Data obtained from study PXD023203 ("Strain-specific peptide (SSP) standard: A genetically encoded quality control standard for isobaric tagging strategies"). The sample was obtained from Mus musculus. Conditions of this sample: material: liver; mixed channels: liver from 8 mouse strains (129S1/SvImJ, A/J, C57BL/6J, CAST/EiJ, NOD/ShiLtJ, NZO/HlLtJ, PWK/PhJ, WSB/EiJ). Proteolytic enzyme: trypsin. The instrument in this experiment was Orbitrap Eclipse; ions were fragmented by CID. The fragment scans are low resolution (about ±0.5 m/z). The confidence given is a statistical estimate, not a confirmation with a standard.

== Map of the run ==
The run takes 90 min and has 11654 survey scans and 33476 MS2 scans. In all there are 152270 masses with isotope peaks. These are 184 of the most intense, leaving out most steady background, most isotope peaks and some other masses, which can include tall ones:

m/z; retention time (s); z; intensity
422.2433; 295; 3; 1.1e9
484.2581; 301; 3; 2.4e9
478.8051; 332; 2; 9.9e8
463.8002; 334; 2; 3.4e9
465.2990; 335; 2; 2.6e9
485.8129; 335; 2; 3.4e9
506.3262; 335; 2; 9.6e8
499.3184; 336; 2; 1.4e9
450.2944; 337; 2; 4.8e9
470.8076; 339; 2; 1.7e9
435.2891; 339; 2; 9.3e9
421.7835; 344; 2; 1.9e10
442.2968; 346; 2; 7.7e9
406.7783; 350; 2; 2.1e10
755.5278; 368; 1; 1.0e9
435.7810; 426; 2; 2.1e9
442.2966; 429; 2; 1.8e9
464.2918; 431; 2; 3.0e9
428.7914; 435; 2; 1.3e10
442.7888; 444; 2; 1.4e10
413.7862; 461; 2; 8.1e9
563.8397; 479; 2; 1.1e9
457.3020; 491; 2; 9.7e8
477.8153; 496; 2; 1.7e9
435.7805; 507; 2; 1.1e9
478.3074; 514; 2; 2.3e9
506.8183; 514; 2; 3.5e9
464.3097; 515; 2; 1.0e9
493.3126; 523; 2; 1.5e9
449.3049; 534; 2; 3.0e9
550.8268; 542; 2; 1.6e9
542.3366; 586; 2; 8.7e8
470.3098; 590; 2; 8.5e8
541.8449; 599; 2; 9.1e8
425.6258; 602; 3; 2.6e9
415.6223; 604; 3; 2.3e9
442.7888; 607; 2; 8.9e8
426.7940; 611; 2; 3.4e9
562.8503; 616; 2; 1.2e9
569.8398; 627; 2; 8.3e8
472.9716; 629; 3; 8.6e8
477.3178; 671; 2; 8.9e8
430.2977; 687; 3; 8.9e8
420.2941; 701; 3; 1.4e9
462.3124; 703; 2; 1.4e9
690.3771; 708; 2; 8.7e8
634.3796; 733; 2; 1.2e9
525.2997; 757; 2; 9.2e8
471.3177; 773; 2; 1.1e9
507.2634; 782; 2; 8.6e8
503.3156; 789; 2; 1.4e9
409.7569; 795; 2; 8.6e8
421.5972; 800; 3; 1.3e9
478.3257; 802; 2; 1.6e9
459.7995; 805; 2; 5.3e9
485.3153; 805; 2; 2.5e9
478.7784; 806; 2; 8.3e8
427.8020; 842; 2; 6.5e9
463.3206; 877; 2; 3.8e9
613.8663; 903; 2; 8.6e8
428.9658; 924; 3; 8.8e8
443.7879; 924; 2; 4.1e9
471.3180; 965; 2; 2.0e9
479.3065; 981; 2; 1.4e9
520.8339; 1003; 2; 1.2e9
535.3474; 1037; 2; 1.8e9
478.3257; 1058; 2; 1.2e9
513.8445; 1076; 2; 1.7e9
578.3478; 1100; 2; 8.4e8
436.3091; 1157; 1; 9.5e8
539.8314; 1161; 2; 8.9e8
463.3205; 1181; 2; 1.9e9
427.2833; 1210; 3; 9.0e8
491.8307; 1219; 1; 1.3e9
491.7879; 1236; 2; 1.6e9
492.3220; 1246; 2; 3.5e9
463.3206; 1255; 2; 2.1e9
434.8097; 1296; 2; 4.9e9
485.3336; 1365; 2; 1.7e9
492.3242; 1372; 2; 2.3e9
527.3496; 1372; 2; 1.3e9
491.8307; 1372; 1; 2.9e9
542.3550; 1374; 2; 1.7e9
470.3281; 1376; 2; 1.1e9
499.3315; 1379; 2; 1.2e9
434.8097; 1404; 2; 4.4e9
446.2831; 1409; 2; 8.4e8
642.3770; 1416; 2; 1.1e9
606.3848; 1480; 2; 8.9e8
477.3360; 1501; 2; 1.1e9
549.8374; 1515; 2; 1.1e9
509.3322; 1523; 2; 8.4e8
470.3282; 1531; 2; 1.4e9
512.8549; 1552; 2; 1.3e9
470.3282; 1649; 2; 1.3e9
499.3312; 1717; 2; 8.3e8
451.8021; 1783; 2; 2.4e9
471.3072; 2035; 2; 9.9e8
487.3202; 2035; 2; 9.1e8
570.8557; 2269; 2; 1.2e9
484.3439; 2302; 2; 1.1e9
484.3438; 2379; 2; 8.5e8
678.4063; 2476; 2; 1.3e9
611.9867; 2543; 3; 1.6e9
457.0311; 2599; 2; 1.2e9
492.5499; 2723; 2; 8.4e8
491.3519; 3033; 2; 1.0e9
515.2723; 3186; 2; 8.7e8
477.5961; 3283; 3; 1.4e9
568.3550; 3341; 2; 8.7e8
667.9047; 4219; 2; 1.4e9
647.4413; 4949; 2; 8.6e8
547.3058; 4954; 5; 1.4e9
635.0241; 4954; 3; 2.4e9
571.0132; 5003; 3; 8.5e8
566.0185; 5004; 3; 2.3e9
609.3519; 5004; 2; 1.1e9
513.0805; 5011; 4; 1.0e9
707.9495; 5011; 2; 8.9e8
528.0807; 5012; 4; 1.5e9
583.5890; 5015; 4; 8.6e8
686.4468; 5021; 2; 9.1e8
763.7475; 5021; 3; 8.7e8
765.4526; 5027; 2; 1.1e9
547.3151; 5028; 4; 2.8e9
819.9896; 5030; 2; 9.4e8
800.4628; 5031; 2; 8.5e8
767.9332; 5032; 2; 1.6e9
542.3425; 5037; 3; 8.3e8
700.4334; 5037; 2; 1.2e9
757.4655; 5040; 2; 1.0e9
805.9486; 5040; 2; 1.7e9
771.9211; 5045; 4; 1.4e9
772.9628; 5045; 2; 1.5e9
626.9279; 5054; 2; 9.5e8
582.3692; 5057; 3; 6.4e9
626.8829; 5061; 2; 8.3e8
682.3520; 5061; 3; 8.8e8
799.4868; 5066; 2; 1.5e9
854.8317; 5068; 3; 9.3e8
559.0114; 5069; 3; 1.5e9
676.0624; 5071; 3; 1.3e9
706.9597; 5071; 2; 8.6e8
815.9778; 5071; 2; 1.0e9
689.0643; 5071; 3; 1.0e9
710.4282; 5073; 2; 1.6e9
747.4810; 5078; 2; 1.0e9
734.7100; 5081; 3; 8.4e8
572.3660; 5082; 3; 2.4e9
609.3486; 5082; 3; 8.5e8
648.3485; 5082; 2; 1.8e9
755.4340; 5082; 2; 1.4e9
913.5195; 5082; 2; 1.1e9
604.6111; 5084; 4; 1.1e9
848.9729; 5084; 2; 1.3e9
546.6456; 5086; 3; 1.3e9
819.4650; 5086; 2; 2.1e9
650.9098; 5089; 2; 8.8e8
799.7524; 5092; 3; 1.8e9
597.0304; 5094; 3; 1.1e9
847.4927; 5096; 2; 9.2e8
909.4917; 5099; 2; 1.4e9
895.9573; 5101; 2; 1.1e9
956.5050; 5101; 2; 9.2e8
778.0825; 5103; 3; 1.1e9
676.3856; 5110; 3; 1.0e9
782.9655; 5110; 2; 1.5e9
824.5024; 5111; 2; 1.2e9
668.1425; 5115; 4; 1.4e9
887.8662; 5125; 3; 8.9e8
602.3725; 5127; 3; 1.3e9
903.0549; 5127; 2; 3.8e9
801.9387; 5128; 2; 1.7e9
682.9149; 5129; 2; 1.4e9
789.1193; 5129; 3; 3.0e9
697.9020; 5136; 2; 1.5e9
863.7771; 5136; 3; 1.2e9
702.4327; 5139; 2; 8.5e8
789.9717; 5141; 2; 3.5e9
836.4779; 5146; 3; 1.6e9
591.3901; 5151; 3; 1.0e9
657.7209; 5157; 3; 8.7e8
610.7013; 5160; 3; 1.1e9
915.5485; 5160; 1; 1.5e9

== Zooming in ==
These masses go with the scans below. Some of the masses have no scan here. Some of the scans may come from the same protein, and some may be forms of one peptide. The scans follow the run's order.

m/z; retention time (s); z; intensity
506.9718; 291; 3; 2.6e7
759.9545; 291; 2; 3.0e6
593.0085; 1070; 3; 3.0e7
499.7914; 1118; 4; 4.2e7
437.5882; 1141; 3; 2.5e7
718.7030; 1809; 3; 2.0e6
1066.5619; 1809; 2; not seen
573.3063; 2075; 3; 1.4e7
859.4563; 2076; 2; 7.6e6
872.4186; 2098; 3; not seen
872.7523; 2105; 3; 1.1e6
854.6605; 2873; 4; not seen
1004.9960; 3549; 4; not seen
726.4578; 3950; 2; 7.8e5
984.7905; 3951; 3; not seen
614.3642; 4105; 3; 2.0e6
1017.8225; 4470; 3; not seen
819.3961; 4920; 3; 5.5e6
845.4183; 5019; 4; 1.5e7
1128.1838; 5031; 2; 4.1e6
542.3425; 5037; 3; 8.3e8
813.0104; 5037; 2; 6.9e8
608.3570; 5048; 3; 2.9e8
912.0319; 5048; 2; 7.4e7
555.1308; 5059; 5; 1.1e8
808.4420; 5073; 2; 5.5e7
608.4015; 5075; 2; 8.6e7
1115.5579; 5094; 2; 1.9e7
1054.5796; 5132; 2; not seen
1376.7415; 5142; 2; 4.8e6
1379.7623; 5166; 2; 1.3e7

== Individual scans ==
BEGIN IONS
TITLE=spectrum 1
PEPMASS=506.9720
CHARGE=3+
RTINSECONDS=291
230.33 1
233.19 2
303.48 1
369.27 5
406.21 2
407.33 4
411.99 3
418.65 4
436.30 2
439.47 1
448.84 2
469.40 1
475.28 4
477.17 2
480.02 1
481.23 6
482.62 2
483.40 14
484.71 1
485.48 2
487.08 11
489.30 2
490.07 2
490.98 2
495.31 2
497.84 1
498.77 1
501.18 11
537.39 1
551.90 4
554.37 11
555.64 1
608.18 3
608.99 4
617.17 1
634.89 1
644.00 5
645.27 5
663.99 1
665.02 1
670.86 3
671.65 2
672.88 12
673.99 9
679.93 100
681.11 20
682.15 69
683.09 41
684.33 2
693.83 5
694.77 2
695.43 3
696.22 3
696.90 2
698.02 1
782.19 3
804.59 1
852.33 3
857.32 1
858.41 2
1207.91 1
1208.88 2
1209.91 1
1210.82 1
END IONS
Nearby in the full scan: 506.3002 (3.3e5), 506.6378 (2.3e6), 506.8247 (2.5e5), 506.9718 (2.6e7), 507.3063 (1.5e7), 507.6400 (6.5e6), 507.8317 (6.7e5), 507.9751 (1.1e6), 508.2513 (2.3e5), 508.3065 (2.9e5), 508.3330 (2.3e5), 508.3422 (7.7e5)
Candidate: [+304.2071]-K[+304.2071]VEHNQR
Certainty: 0.98
Matched peaks: 369.27 [b1++] | 483.40 [b3++] | 501.18 [precursor-H2O+++] | 551.90 [b4++] | 554.37 [y4] | 608.99 [b5++] | 672.88 [b6++]

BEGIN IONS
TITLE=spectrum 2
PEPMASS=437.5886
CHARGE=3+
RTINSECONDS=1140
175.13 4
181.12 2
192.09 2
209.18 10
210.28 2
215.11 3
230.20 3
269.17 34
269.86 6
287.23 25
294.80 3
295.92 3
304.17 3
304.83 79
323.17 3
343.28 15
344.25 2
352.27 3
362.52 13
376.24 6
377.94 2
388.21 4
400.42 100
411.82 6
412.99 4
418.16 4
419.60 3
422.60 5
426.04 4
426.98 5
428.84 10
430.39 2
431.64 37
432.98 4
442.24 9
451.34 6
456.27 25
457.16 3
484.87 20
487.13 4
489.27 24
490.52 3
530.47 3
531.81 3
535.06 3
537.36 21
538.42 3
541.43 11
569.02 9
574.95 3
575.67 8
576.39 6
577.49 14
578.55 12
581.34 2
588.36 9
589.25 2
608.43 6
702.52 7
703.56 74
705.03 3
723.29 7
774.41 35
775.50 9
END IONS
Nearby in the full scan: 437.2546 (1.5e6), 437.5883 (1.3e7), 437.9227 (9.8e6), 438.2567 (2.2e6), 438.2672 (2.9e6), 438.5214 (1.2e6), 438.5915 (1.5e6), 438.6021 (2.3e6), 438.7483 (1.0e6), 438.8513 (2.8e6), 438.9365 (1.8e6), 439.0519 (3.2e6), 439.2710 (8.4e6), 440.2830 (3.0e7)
Candidate: [+304.2071]-ALVDAHGPAR
Certainty: 0.99
Matched peaks: 175.13 [y1] | 269.17 [y5++] | 304.83 [y6++] | 343.28 [y3] | 362.52 [y7++] | 376.24 [b1] | 400.42 [y4] | 411.82 [y8++] | 431.64 [precursor-H2O+++] | 456.27 [b6++] | 484.87 [b7++] | 489.27 [b2] | 537.36 [y5] | 538.42 [y5 M+1] | 569.02 [b9++] | 588.36 [b3] | 589.25 [b3 M+1] | 608.43 [y6] | 703.56 [b4] | 723.29 [y7] | 774.41 [b5] | 775.50 [b5 M+1]

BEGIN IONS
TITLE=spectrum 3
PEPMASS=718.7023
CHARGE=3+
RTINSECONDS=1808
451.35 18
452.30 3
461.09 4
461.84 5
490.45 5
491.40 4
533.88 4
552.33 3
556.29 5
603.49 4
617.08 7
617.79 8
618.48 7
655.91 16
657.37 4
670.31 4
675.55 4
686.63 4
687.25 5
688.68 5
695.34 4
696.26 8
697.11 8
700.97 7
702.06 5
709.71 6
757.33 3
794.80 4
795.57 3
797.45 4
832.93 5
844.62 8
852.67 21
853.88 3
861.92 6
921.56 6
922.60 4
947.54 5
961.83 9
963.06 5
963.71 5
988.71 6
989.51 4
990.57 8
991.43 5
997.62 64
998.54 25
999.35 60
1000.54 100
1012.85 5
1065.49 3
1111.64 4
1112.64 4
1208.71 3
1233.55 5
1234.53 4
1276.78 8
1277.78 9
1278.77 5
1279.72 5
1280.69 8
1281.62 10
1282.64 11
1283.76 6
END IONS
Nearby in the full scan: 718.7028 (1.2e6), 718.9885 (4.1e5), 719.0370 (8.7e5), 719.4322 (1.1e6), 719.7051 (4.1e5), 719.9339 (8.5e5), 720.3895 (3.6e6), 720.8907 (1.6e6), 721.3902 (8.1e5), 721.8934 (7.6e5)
Candidate: no peptide assigned

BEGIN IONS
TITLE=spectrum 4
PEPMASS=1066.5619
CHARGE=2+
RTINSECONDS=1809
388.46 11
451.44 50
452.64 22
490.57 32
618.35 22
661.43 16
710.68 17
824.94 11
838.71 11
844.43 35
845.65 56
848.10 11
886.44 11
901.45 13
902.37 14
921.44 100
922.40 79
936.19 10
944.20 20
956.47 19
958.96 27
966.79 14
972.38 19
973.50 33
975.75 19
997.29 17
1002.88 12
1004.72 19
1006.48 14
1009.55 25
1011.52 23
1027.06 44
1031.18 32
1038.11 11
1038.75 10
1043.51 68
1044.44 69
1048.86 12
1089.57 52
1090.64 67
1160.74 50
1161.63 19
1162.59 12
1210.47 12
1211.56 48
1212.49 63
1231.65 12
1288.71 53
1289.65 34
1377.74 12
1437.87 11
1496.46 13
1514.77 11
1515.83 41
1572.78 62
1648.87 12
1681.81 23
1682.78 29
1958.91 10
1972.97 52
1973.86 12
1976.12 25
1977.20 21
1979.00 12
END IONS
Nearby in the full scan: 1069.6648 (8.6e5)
Candidate: [+304.2071]-GQAGPEGAAPAPEEDK[+304.2071]
Certainty: 0.99
Matched peaks: 451.44 [y1] | 618.35 [b4] | 844.43 [b6] | 886.44 [y15++] | 901.45 [b7] | 921.44 [y5] | 972.38 [b8] | 1043.51 [b9] | 1089.57 [y7] | 1160.74 [y8] | 1161.63 [y8 M+1] | 1211.56 [b11] | 1231.65 [y9] | 1288.71 [y10] | 1289.65 [y10 M+1] | 1437.87 [b13] | 1514.77 [y12] | 1681.81 [b15] | 1682.78 [b15 M+1]

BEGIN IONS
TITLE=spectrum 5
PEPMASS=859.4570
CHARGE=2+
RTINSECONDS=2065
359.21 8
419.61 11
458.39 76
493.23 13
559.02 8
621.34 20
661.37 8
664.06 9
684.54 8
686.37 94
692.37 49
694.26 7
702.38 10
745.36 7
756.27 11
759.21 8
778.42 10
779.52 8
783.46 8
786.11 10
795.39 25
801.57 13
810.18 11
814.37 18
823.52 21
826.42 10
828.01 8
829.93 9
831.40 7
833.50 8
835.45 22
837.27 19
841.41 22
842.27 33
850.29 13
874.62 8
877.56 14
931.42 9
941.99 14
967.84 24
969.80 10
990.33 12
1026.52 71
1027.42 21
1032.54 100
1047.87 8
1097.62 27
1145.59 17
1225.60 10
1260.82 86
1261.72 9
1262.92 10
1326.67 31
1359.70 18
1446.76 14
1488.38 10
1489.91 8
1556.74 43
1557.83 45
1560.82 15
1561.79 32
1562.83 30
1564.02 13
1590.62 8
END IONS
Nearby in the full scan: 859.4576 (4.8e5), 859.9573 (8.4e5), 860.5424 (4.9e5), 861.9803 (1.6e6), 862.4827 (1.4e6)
Candidate: [+304.2071]-STQAPQDIDVSPR
Certainty: 0.99
Matched peaks: 359.21 [y3] | 458.39 [y4] | 493.23 [b2] | 621.34 [b3] | 664.06 [y12++] | 686.37 [y6] | 692.37 [b4] | 783.46 [y7-H2O] | 850.29 [precursor-H2O++] | 1026.52 [y9] | 1027.42 [y9 M+1] | 1032.54 [b7] | 1097.62 [y10] | 1145.59 [b8] | 1225.60 [y11] | 1260.82 [b9] | 1261.72 [b9 M+1] | 1326.67 [y12] | 1359.70 [b10] | 1446.76 [b11]

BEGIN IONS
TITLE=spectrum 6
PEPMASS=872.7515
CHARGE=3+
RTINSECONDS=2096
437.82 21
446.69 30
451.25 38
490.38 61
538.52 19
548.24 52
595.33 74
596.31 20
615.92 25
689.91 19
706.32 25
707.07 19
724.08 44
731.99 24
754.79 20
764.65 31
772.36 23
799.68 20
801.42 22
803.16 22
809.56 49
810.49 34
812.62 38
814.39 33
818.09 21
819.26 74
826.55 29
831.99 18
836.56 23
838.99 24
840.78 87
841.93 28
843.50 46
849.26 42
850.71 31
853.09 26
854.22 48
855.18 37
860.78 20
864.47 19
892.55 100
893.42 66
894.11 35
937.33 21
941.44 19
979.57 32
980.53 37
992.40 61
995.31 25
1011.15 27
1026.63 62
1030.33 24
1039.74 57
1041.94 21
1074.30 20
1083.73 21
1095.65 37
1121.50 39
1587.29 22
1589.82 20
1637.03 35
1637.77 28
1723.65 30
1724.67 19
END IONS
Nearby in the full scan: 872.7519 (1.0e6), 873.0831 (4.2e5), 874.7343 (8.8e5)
Candidate: [+304.2071]-EN[+0.9840]GTDAVQEEEESPAEGSK[+304.2071] as its M+1 isotope
Certainty: 0.90
Matched peaks: 446.69 [y6++] | 451.25 [y1] | 490.38 [y7++] | 595.33 [y3] | 596.31 [y3 M+1] | 689.91 [b10++] | 706.32 [y4-H2O] | 754.79 [b11++] | 812.62 [y12++] | 819.26 [b12++] | 892.55 [y6] | 937.33 [b15-H2O++] | 979.57 [y7] | 992.40 [b7] | 1011.15 [b16++] | 1030.33 [b17-H2O++] | 1039.74 [b17++] | 1723.65 [b13] | 1724.67 [b13 M+1]

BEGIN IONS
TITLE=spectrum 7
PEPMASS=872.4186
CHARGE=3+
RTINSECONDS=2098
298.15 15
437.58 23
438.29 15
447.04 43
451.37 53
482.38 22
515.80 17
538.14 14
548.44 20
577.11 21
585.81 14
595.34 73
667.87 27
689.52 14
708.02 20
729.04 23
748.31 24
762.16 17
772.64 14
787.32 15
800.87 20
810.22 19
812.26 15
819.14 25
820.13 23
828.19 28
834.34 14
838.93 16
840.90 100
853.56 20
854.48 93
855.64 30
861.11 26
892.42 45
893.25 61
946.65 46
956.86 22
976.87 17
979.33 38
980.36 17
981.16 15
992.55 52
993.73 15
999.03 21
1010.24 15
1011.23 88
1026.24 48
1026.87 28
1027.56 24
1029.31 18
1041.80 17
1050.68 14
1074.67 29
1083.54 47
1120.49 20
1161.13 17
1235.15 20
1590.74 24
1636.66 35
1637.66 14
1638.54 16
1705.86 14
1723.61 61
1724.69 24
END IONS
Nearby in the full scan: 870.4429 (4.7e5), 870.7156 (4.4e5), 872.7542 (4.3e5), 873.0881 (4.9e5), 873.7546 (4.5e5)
Candidate: [+304.2071]-EN[+0.9840]GTDAVQEEEESPAEGSK[+304.2071]
Certainty: 0.75
Could also be: something else, 0.25
Matched peaks: 298.15 [y3++] | 447.04 [y6++ or b6++] | 451.37 [y1] | 538.14 [y2] | 595.34 [y3] | 748.31 [y11++] | 812.26 [y12++] | 819.14 [b12++] | 892.42 [y6] | 893.25 [b6] | 946.65 [b15++] | 979.33 [y7] | 980.36 [y7 M+1] | 992.55 [b7] | 993.73 [b7 M+1] | 1011.23 [b16++] | 1120.49 [b8] | 1636.66 [b12] | 1637.66 [b12 M+1] | 1723.61 [b13] | 1724.69 [b13 M+1]

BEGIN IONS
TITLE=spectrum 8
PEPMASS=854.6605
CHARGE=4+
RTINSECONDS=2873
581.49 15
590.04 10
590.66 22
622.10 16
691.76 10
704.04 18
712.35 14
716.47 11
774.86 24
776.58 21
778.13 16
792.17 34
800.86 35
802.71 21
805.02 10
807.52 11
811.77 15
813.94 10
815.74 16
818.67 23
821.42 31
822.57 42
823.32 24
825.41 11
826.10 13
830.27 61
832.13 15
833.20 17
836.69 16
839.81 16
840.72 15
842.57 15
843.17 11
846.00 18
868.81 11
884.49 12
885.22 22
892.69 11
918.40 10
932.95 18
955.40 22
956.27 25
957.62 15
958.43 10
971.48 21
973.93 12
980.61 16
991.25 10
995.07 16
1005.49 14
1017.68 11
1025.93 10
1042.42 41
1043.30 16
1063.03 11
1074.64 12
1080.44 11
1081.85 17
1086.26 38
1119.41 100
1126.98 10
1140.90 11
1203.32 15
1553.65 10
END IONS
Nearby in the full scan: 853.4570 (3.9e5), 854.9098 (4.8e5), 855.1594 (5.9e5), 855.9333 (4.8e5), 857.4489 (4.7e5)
Candidate: [+304.2071]-EPERPVQHEESIEGEADHSGYAGEVGFR
Certainty: 0.90
Matched peaks: 704.04 [b9++] | 776.58 [y15++] | 792.17 [b18+++] | 821.42 [b19+++] | 955.40 [y9] | 995.07 [y27+++] | 1005.49 [y19++] | 1025.93 [b15++] | 1042.42 [y10] | 1043.30 [y10 M+1] | 1119.41 [b17++]

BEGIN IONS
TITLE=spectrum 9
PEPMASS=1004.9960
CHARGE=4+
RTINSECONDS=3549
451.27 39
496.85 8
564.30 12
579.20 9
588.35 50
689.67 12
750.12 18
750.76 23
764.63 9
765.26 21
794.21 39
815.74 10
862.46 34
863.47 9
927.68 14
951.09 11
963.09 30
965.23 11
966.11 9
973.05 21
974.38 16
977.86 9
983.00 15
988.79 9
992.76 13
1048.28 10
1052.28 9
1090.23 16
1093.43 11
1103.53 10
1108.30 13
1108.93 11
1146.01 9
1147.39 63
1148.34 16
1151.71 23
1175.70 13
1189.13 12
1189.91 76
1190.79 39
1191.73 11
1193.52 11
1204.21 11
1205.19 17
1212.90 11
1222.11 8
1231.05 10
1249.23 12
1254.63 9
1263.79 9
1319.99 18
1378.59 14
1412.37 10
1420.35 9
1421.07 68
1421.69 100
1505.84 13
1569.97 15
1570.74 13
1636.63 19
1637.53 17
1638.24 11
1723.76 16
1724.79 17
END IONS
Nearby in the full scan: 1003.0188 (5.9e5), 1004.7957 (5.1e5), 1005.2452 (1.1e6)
Candidate: [+304.2071]-EN[+0.9840]GTDAVQEEEESPAEGSK[+304.2071]DEPAEQGELK[+304.2071] as its M+1 isotope
Certainty: 0.50
Could also be: something else, 0.50
Matched peaks: 451.27 [y1] | 564.30 [y2] | 588.35 [y8++ or b3-H2O] | 765.26 [y16+++] | 794.21 [y17+++] | 862.46 [b13++] | 974.38 [b7-H2O] | 1103.53 [b8-NH3] | 1147.39 [y16++] | 1175.70 [y8] | 1319.99 [y19++] | 1378.59 [b10] | 1421.07 [b21++] | 1569.97 [b24++] | 1636.63 [b12] | 1637.53 [b12 M+1] | 1723.76 [b13] | 1724.79 [b13 M+1]

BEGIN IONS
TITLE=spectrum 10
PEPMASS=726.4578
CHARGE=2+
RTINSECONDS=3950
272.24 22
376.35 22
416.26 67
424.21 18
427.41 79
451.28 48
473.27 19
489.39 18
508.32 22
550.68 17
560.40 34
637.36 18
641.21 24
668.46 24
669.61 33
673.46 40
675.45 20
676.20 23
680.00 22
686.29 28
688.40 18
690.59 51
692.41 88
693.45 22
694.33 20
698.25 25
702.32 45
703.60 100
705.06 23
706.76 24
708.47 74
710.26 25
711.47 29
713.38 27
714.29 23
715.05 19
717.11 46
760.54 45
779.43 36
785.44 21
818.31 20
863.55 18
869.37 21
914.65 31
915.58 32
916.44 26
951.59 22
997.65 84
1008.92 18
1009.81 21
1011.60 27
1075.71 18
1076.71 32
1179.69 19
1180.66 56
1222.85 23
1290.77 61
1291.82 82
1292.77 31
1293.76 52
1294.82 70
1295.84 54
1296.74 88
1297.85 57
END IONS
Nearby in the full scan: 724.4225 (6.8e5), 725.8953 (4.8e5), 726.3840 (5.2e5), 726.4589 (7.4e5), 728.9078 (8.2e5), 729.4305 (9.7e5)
Candidate: [+304.2071]-ALALSPGSK[+304.2071]
Certainty: 0.99
Matched peaks: 376.35 [b1] | 451.28 [y1] | 489.39 [b2] | 560.40 [b3] | 673.46 [b4] | 675.45 [y4-NH3] | 692.41 [y4] | 693.45 [y4 M+1] | 717.11 [precursor-H2O++] | 760.54 [b5] | 779.43 [y5] | 914.65 [b7] | 1076.71 [y8]

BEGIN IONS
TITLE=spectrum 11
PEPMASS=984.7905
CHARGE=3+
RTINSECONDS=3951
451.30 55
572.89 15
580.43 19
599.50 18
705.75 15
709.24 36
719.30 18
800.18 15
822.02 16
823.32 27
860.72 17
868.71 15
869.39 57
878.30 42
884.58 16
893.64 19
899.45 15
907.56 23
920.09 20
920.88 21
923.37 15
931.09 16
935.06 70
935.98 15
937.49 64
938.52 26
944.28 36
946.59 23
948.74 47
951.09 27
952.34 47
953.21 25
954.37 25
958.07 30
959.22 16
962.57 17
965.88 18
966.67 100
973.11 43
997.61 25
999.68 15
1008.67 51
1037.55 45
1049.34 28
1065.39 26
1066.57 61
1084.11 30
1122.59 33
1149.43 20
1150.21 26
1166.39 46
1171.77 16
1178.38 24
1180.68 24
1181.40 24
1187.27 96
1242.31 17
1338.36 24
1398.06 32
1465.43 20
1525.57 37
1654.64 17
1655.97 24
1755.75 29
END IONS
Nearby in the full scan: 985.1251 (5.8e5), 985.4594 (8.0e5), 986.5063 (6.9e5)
Candidate: [+304.2071]-YQGDGIVEDDEETMENNEEK[+304.2071]
Certainty: 0.99
Matched peaks: 451.30 [y1] | 580.43 [y2] | 599.50 [y7++] | 709.24 [y3] | 823.32 [y4] | 869.39 [b13-H2O++] | 878.30 [b13++] | 935.06 [b14-H2O++] | 937.49 [y5] | 944.28 [b14++] | 958.07 [y13++] | 1008.67 [b15++] | 1037.55 [b7] | 1065.39 [b16++] | 1066.57 [y6] | 1084.11 [y16-H2O++] | 1122.59 [b17++] | 1166.39 [b8] | 1187.27 [b18++] | 1525.57 [b11] | 1654.64 [b12] | 1755.75 [b13]

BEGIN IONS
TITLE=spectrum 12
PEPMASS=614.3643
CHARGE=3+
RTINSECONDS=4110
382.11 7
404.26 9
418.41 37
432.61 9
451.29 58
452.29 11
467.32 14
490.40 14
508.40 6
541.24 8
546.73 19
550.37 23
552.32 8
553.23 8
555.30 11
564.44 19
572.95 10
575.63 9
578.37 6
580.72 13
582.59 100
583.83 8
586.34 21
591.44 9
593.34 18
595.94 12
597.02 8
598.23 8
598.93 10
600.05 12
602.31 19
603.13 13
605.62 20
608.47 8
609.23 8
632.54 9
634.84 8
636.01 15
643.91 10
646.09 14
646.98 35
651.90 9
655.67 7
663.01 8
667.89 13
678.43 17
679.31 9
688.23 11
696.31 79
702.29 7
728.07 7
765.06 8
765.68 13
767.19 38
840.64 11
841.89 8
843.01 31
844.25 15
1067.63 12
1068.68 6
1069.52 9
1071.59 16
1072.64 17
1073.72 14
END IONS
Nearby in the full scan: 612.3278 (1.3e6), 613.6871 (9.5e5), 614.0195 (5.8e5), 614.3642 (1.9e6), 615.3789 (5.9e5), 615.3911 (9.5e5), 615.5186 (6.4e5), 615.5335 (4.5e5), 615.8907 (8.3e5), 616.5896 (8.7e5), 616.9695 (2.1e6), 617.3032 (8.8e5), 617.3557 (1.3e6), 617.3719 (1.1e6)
Candidate: [+304.2071]-HLPPDDLAQVK[+304.2071]
Certainty: 0.98
Matched peaks: 432.61 [b5++] | 451.29 [y1] | 452.29 [y1 M+1] | 490.40 [b6++] | 546.73 [y7++ or b7++] | 550.37 [y2] | 555.30 [b2] | 582.59 [b8++] | 608.47 [precursor-H2O+++] | 643.91 [y9++] | 678.43 [y3] | 679.31 [y3 M+1] | 696.31 [b10++]

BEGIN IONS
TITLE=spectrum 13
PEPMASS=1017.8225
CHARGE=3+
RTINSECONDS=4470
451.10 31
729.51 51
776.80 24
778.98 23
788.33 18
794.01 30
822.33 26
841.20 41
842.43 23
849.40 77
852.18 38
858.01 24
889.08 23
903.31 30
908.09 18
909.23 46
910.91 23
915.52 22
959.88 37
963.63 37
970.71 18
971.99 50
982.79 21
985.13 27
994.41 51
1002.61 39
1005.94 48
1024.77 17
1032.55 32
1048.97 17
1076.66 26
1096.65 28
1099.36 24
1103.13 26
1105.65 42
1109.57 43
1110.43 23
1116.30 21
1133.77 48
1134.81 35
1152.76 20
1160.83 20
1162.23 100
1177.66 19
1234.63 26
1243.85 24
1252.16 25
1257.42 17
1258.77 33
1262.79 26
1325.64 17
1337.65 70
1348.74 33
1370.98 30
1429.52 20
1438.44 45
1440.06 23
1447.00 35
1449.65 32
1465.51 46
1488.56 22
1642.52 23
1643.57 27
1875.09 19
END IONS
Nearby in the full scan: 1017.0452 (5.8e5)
Candidate: [+304.2071]-EQEMGDDLDQHTNTYQIYS[+27.9949]K[+304.2071]
Certainty: 0.85
Could also be: something else, 0.15
Matched peaks: 451.10 [y1] | 729.51 [y3] | 794.01 [y10++] | 822.33 [b4] | 852.18 [b12++] | 858.01 [y11++] | 909.23 [b13++] | 915.52 [y12++] | 959.88 [b14++] | 970.71 [y5] | 971.99 [y13++] | 994.41 [b6] | 1032.55 [b15-H2O++] | 1096.65 [b16-H2O++] | 1105.65 [b16++] | 1109.57 [b7] | 1110.43 [b7 M+1] | 1133.77 [y6] | 1134.81 [y6 M+1] | 1162.23 [b17++] | 1234.63 [y7] | 1243.85 [b18++] | 1337.65 [b9] | 1348.74 [y8] | 1449.65 [y9] | 1465.51 [b10]

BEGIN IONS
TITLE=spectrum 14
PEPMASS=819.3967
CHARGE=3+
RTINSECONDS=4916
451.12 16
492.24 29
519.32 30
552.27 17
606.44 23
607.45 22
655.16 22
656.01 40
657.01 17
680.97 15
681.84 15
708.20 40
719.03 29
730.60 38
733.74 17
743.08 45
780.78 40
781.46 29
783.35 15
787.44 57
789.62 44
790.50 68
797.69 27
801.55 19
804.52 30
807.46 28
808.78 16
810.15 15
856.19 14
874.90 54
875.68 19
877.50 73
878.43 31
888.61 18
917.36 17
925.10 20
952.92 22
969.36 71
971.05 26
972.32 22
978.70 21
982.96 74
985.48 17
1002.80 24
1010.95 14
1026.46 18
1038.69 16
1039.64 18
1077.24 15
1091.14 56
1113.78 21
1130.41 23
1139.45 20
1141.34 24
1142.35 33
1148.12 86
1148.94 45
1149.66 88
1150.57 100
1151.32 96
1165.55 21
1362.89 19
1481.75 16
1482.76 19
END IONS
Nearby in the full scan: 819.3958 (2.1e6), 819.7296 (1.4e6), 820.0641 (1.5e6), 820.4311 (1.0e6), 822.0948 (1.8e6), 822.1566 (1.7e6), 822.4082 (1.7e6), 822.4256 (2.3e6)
Candidate: [+304.2071]-VDVPAADLSDQVPDTDSETR plus a sodium ion in place of a proton (+21.982 Da), site not determined
Certainty: 0.40
Could also be: something else, 0.60
Matched peaks: 492.24 [y4] | 519.32 [b2] | 708.20 [y6] | 743.08 [y13++] | 797.69 [b13-H2O++] | 874.90 [b14++] | 969.36 [y18++] | 982.96 [b16++] | 1026.46 [b17++] | 1091.14 [b18++]

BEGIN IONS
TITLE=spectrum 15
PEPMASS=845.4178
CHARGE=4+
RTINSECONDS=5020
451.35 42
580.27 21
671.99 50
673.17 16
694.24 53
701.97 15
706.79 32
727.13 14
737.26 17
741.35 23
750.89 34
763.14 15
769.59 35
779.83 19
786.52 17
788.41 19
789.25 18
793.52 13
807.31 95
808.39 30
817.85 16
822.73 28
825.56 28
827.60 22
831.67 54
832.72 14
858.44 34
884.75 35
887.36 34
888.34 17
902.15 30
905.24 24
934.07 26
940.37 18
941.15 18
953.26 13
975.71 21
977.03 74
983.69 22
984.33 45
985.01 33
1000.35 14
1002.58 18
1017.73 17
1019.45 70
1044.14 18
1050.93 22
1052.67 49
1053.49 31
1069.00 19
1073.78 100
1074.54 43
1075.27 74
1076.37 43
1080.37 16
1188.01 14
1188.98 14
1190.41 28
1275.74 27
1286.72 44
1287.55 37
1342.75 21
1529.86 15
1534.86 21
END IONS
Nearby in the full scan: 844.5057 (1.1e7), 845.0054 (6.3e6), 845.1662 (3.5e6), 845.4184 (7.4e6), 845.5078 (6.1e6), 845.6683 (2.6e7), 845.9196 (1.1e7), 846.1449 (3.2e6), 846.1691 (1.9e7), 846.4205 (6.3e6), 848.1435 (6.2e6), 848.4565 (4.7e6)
Candidate: [+304.2071]-QGGFLPGGGSLHSAMTPHGPDADC[+57.0215]FEK[+304.2071]
Certainty: 0.99
Matched peaks: 451.35 [y1] | 580.27 [y2] | 671.99 [y9++] | 694.24 [b4] | 701.97 [y16+++] | 706.79 [b12++] | 727.13 [y3] | 741.35 [b13-H2O++] | 750.89 [b13++] | 769.59 [b21+++] | 807.31 [b5] | 808.39 [b5 M+1] | 831.67 [b23+++] | 884.75 [b24+++] | 887.36 [y4] | 888.34 [y4 M+1] | 902.15 [b16++] | 905.24 [y13++] | 940.37 [y14++] | 984.33 [y15++] | 1000.35 [b8-H2O] | 1002.58 [y5] | 1019.45 [b18++] | 1052.67 [y16++] | 1075.27 [b9] | 1076.37 [b9 M+1] | 1275.74 [b11] | 1286.72 [y22++] | 1342.75 [y9 or y23++]

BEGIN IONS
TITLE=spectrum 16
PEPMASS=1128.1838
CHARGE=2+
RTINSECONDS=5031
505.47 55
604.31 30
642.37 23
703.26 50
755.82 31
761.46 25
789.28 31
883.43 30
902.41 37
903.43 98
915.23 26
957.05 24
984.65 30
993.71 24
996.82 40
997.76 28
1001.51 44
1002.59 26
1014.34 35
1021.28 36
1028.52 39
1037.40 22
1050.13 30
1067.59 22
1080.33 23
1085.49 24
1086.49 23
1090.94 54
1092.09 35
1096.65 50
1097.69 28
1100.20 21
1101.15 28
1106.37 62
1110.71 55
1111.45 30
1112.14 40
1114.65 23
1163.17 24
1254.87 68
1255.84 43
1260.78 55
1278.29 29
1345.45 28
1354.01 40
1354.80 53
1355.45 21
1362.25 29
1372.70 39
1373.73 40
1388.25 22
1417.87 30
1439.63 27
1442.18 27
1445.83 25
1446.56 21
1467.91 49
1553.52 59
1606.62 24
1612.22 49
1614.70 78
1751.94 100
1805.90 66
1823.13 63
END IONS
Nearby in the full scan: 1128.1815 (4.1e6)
Candidate: [+304.2071]-EAHFLVEELK[+304.2071]K[+304.2071]
Certainty: 0.99
Matched peaks: 505.47 [b2] | 642.37 [b3] | 761.46 [a4] | 789.28 [b4] | 883.43 [y2] | 902.41 [b5] | 996.82 [y3] | 997.76 [y3 M+1] | 1001.51 [b6] | 1002.59 [b6 M+1] | 1254.87 [y5] | 1255.84 [y5 M+1] | 1354.01 [y6] | 1354.80 [b9-H2O] | 1372.70 [b9] | 1373.73 [b9 M+1]

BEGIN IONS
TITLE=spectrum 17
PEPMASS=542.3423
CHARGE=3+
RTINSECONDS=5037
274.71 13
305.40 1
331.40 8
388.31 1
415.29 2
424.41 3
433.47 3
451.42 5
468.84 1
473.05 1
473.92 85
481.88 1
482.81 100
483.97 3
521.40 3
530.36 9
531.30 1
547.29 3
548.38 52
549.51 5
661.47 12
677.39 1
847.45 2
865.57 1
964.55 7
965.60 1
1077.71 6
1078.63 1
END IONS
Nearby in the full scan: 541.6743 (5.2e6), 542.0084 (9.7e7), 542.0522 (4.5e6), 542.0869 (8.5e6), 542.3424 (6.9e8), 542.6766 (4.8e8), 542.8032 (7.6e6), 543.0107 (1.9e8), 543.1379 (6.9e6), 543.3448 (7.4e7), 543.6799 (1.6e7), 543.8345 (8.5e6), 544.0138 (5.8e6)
Candidate: [+304.2071]-GTTITSVLPK[+304.2071]
Certainty: 0.90
Could also be: [+304.2071]-IENVTTVLK[+304.2071], 0.05
The evidence is split between these peptides.
Matched peaks (first sequence): 274.71 [y2++] | 331.40 [y3++] | 415.29 [y5-H2O++] | 451.42 [y1] | 473.92 [b7-H2O++] | 482.81 [b7++] | 530.36 [y2-H2O or b8-H2O++] | 547.29 [b3-NH3] | 548.38 [y2] | 549.51 [y2 M+1] | 661.47 [y3] | 677.39 [b4] | 865.57 [b6] | 964.55 [b7] | 965.60 [b7 M+1] | 1077.71 [b8] | 1078.63 [b8 M+1]

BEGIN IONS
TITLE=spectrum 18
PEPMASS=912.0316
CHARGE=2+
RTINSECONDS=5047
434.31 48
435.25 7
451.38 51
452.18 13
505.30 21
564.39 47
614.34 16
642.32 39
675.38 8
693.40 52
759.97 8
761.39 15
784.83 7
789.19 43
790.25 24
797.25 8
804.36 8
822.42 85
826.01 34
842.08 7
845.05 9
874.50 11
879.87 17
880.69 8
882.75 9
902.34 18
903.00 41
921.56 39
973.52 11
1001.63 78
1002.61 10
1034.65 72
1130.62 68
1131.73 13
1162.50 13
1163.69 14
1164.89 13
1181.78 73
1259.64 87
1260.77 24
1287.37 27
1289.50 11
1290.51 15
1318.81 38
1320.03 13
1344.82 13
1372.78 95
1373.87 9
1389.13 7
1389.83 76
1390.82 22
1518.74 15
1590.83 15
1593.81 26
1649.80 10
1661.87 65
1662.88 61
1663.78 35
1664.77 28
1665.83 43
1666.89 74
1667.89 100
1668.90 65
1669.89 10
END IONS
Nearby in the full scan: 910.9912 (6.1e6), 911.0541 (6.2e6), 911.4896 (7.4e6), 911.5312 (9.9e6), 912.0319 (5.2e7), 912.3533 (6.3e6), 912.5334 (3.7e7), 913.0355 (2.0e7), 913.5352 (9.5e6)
Against scan 16, the neutral mass is about 432.30 Da lighter. Shared peaks include that scan's b2, b3, b6 and b9. Shifted by that mass: that scan's y2 to 451.38 (y1 here), y3 to 564.39 (y2 here), y5 to 822.42 (y4 here), y6 to 921.56 (y5 here).
Candidate: [+304.2071]-EAHFLVEELK[+304.2071]
Certainty: 0.99
Matched peaks: 434.31 [b1] | 435.25 [b1 M+1] | 451.38 [y1] | 505.30 [b2] | 564.39 [y2] | 614.34 [a3] | 642.32 [b3] | 675.38 [y3-H2O] | 693.40 [y3] | 761.39 [a4] | 804.36 [y4-H2O] | 822.42 [y4] | 874.50 [a5] | 903.00 [precursor-H2O++] | 921.56 [y5] | 1001.63 [b6] | 1002.61 [b6 M+1] | 1034.65 [y6] | 1130.62 [b7] | 1131.73 [b7 M+1] | 1163.69 [y7-H2O] | 1164.89 [y7-H2O M+1] | 1181.78 [y7] | 1259.64 [b8] | 1260.77 [b8 M+1] | 1318.81 [y8] | 1372.78 [b9] | 1373.87 [b9 M+1] | 1389.83 [y9] | 1390.82 [y9 M+1]

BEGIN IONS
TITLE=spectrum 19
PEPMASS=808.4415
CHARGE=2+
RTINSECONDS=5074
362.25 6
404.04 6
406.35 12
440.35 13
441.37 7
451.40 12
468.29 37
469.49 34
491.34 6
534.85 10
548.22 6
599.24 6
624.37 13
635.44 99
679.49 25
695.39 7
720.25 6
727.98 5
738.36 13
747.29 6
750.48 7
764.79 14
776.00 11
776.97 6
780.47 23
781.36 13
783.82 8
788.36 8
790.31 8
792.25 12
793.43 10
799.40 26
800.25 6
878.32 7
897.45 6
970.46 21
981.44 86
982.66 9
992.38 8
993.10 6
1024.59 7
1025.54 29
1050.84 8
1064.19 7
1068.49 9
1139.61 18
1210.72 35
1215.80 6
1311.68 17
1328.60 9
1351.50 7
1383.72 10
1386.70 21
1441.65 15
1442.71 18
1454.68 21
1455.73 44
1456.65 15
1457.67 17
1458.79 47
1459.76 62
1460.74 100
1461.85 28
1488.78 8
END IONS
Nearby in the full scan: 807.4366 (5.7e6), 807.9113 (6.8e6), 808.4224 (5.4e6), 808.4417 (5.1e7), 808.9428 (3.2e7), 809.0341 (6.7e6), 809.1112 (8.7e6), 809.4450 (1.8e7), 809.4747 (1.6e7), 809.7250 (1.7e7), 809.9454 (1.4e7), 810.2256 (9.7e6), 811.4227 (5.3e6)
Candidate: [+304.2071]-TAFNQDSFLLR
Certainty: 0.99
Matched peaks: 406.35 [b1] | 548.22 [y4] | 624.37 [b3] | 635.44 [y5] | 720.25 [b4-H2O] | 738.36 [b4] | 750.48 [y6] | 799.40 [precursor-H2O++] | 878.32 [y7] | 981.44 [b6] | 992.38 [y8] | 1068.49 [b7] | 1139.61 [y9] | 1210.72 [y10] | 1215.80 [b8] | 1311.68 [b9-NH3] | 1328.60 [b9] | 1441.65 [b10]

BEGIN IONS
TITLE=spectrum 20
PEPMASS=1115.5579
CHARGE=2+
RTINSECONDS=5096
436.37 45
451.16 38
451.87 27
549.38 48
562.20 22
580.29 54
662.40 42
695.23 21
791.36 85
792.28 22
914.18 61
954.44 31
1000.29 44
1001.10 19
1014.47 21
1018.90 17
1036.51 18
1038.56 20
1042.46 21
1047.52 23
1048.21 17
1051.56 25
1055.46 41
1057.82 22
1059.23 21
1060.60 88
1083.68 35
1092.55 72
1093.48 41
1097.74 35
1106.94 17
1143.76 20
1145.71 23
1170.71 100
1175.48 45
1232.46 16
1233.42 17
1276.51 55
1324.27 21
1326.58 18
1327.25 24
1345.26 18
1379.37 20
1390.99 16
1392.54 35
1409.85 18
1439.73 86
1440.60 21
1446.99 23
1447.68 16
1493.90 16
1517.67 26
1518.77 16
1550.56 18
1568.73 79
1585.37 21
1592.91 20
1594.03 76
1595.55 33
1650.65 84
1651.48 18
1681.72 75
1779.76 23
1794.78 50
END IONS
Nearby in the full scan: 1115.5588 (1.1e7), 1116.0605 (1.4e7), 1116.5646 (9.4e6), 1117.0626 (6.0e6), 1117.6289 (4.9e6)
Candidate: [+304.2071]-MLLEYTDS[+27.9949]SYDEK[+304.2071]
Certainty: 0.45
Could also be: [+304.2071]-MLLEYTDSS[+27.9949]YDEK[+304.2071], 0.45; something else, 0.10
Same sequence; the site is what is uncertain.
Matched peaks (first sequence): 436.37 [b1] | 451.16 [y1] | 549.38 [b2] | 562.20 [y2-H2O] | 580.29 [y2] | 662.40 [b3] | 695.23 [y3] | 791.36 [b4] | 792.28 [b4 M+1] | 954.44 [b5] | 1042.46 [y6-H2O] | 1055.46 [b6] | 1060.60 [y6] | 1170.71 [b7] | 1175.48 [y7] | 1276.51 [y8] | 1439.73 [y9] | 1440.60 [y9 M+1] | 1517.67 [b10-H2O] | 1518.77 [b10-H2O M+1] | 1550.56 [y10-H2O] | 1568.73 [y10] | 1650.65 [b11] | 1651.48 [b11 M+1] | 1681.72 [y11] | 1779.76 [b12] | 1794.78 [y12]

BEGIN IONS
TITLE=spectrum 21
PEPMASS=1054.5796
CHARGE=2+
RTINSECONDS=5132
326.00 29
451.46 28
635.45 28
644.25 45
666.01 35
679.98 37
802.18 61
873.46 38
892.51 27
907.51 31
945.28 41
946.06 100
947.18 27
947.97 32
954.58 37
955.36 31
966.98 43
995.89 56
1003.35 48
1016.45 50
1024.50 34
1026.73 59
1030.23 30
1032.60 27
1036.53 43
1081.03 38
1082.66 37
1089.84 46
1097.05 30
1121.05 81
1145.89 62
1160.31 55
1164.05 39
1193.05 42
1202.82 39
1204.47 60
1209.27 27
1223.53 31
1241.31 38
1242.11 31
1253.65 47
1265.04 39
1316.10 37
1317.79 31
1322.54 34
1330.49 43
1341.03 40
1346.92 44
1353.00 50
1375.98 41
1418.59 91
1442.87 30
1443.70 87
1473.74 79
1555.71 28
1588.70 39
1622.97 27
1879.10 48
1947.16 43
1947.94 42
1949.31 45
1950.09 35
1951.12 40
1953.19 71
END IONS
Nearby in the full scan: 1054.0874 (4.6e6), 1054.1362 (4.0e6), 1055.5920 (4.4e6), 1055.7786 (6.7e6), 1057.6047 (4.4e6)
Candidate: [+304.2071]-NTDGVN[+0.9840]FYNILTK[+304.2071]
Certainty: 0.70
Could also be: something else, 0.30
Matched peaks: 451.46 [y1] | 635.45 [b3] | 892.51 [y5] | 1202.82 [y7] | 1317.79 [y8] | 1330.49 [b9] | 1443.70 [b10] | 1473.74 [y10] | 1588.70 [y11]

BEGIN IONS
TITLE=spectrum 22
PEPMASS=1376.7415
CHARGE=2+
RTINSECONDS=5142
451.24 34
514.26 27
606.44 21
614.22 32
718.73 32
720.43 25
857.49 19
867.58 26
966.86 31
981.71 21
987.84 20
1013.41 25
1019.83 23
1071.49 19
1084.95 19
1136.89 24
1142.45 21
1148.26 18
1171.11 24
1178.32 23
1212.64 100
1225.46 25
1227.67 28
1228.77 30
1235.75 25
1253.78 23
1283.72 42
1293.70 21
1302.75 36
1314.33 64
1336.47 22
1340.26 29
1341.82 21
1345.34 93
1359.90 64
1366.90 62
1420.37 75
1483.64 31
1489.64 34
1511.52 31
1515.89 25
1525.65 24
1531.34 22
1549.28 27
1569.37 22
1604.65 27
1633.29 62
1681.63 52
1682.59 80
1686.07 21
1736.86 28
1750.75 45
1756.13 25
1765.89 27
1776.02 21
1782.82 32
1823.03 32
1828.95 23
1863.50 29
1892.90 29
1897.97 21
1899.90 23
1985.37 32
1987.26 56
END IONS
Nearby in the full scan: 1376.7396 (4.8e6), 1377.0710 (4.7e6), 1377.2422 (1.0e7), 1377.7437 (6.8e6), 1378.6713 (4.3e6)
Candidate: [+304.2071]-TTVLLADMNDFGTVNEIYK[+304.2071]
Certainty: 0.90
Matched peaks: 451.24 [y1] | 606.44 [b3] | 614.22 [y2] | 1227.67 [y8] | 1489.64 [y10] | 1525.65 [b11] | 1765.89 [b14-NH3] | 1782.82 [b14]

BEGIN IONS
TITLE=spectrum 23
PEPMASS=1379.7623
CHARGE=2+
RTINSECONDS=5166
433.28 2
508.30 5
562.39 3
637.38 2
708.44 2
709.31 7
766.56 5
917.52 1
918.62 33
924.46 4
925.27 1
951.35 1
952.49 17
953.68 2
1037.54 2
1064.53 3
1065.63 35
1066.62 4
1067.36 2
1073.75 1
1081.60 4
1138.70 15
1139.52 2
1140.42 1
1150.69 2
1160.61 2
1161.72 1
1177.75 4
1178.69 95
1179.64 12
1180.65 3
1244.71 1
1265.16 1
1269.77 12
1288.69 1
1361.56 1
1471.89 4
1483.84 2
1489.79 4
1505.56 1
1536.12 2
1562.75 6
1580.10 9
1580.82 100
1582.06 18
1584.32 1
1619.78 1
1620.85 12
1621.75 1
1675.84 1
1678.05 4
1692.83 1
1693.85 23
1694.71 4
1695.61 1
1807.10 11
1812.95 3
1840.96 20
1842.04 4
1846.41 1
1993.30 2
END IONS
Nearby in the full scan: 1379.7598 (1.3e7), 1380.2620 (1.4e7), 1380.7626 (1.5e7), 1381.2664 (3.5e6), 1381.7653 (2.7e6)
Candidate: [+304.2071]-QEFGWIIPTLMGYPLAEGK[+304.2071]
Certainty: 0.99
Matched peaks: 508.30 [y2] | 562.39 [b2] | 637.38 [y3] | 708.44 [y4] | 709.31 [b3] | 766.56 [b4] | 918.62 [y6] | 924.46 [a5] | 952.49 [b5] | 953.68 [b5 M+1] | 1064.53 [y7-NH3] | 1065.63 [b6] | 1066.62 [b6 M+1] | 1081.60 [y7] | 1138.70 [y8] | 1139.52 [y8 M+1] | 1150.69 [a7] | 1160.61 [b7-H2O] | 1178.69 [b7] | 1179.64 [b7 M+1] | 1269.77 [y9] | 1471.89 [b10-H2O] | 1489.79 [b10] | 1562.75 [y12-H2O] | 1580.82 [y12] | 1620.85 [b11] | 1621.75 [b11 M+1] | 1678.05 [b12] | 1693.85 [y13] | 1694.71 [y13 M+1] | 1807.10 [y14] | 1812.95 [a13] | 1840.96 [b13] | 1842.04 [b13 M+1] | 1993.30 [y15]

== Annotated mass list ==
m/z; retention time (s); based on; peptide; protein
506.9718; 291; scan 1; [+304.2071]-K[+304.2071]VEHNQR; Cyp2a5 (or a close relative)
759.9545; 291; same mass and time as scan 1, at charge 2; [+304.2071]-K[+304.2071]VEHNQR; Cyp2a5 (or a close relative)
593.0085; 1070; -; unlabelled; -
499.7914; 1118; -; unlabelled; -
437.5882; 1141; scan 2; [+304.2071]-ALVDAHGPAR; Prodh2
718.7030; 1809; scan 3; unlabelled; -
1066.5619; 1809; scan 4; [+304.2071]-GQAGPEGAAPAPEEDK[+304.2071]; Hyou1
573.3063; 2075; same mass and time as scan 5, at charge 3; [+304.2071]-STQAPQDIDVSPR; Cyp2a5
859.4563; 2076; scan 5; [+304.2071]-STQAPQDIDVSPR; Cyp2a5
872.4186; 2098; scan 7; [+304.2071]-EN[+0.9840]GTDAVQEEEESPAEGSK[+304.2071] (uncertain); Hyou1, if the peptide is right
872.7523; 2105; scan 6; [+304.2071]-EN[+0.9840]GTDAVQEEEESPAEGSK[+304.2071] as its M+1 isotope; Hyou1
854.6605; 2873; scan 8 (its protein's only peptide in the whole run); [+304.2071]-EPERPVQHEESIEGEADHSGYAGEVGFR; Ufd1 (rests on one peptide)
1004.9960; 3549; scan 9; [+304.2071]-EN[+0.9840]GTDAVQEEEESPAEGSK[+304.2071]DEPAEQGELK[+304.2071] as its M+1 isotope (only a guess); Hyou1, if the peptide is right
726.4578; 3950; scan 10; [+304.2071]-ALALSPGSK[+304.2071]; Ldhd
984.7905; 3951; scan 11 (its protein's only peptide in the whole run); [+304.2071]-YQGDGIVEDDEETMENNEEK[+304.2071]; Bclaf1 (rests on one peptide)
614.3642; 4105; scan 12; [+304.2071]-HLPPDDLAQVK[+304.2071]; Upb1
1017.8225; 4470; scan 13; [+304.2071]-EQEMGDDLDQHTNTYQIYS[+27.9949]K[+304.2071]; Gm4952
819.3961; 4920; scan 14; [+304.2071]-VDVPAADLSDQVPDTDSETR and a sodium ion in place of a proton (+21.982 Da), position not fixed by the fragments (only a guess); C3, if the peptide is right
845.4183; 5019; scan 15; [+304.2071]-QGGFLPGGGSLHSAMTPHGPDADC[+57.0215]FEK[+304.2071]; Hgd
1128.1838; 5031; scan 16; [+304.2071]-EAHFLVEELK[+304.2071]K[+304.2071]; Cyp2e1
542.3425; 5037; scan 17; [+304.2071]-GTTITSVLPK[+304.2071]; Cps1
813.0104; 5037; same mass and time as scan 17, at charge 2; [+304.2071]-GTTITSVLPK[+304.2071]; Cps1
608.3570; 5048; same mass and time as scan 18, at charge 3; [+304.2071]-EAHFLVEELK[+304.2071]; Cyp2e1
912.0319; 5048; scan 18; [+304.2071]-EAHFLVEELK[+304.2071]; Cyp2e1
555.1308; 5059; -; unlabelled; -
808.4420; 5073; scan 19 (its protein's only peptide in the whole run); [+304.2071]-TAFNQDSFLLR; Ugt1a1 (rests on one peptide)
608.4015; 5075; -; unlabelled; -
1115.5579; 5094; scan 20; [+304.2071]-MLLEYTDS[+27.9949]SYDEK[+304.2071] (site uncertain); Gstm1
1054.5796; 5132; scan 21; [+304.2071]-NTDGVN[+0.9840]FYNILTK[+304.2071] (uncertain); Scpep1, if the peptide is right
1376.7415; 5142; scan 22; [+304.2071]-TTVLLADMNDFGTVNEIYK[+304.2071]; Rida
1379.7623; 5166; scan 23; [+304.2071]-QEFGWIIPTLMGYPLAEGK[+304.2071]; Ces1d

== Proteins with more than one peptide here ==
- Scans 1 and 5: 2 peptides of Cytochrome P450 2A5 (Cyp2a5, P20852). These scans cover residues 251-257 and 464-476 of its 494 residues. 1 of the peptides could also come from a close relative.
- Scans 4 and 6: 2 peptides of Hypoxia up-regulated protein 1 (Hyou1, Q9JKR6). These scans cover residues 595-613 and 670-685 of its 999 residues. Scans 7 and 9 may belong here too.
- Scans 16 and 18: 2 peptides of Cytochrome P450 2E1 (Cyp2e1, Q05421). These scans cover residues 150-160 of its 493 residues.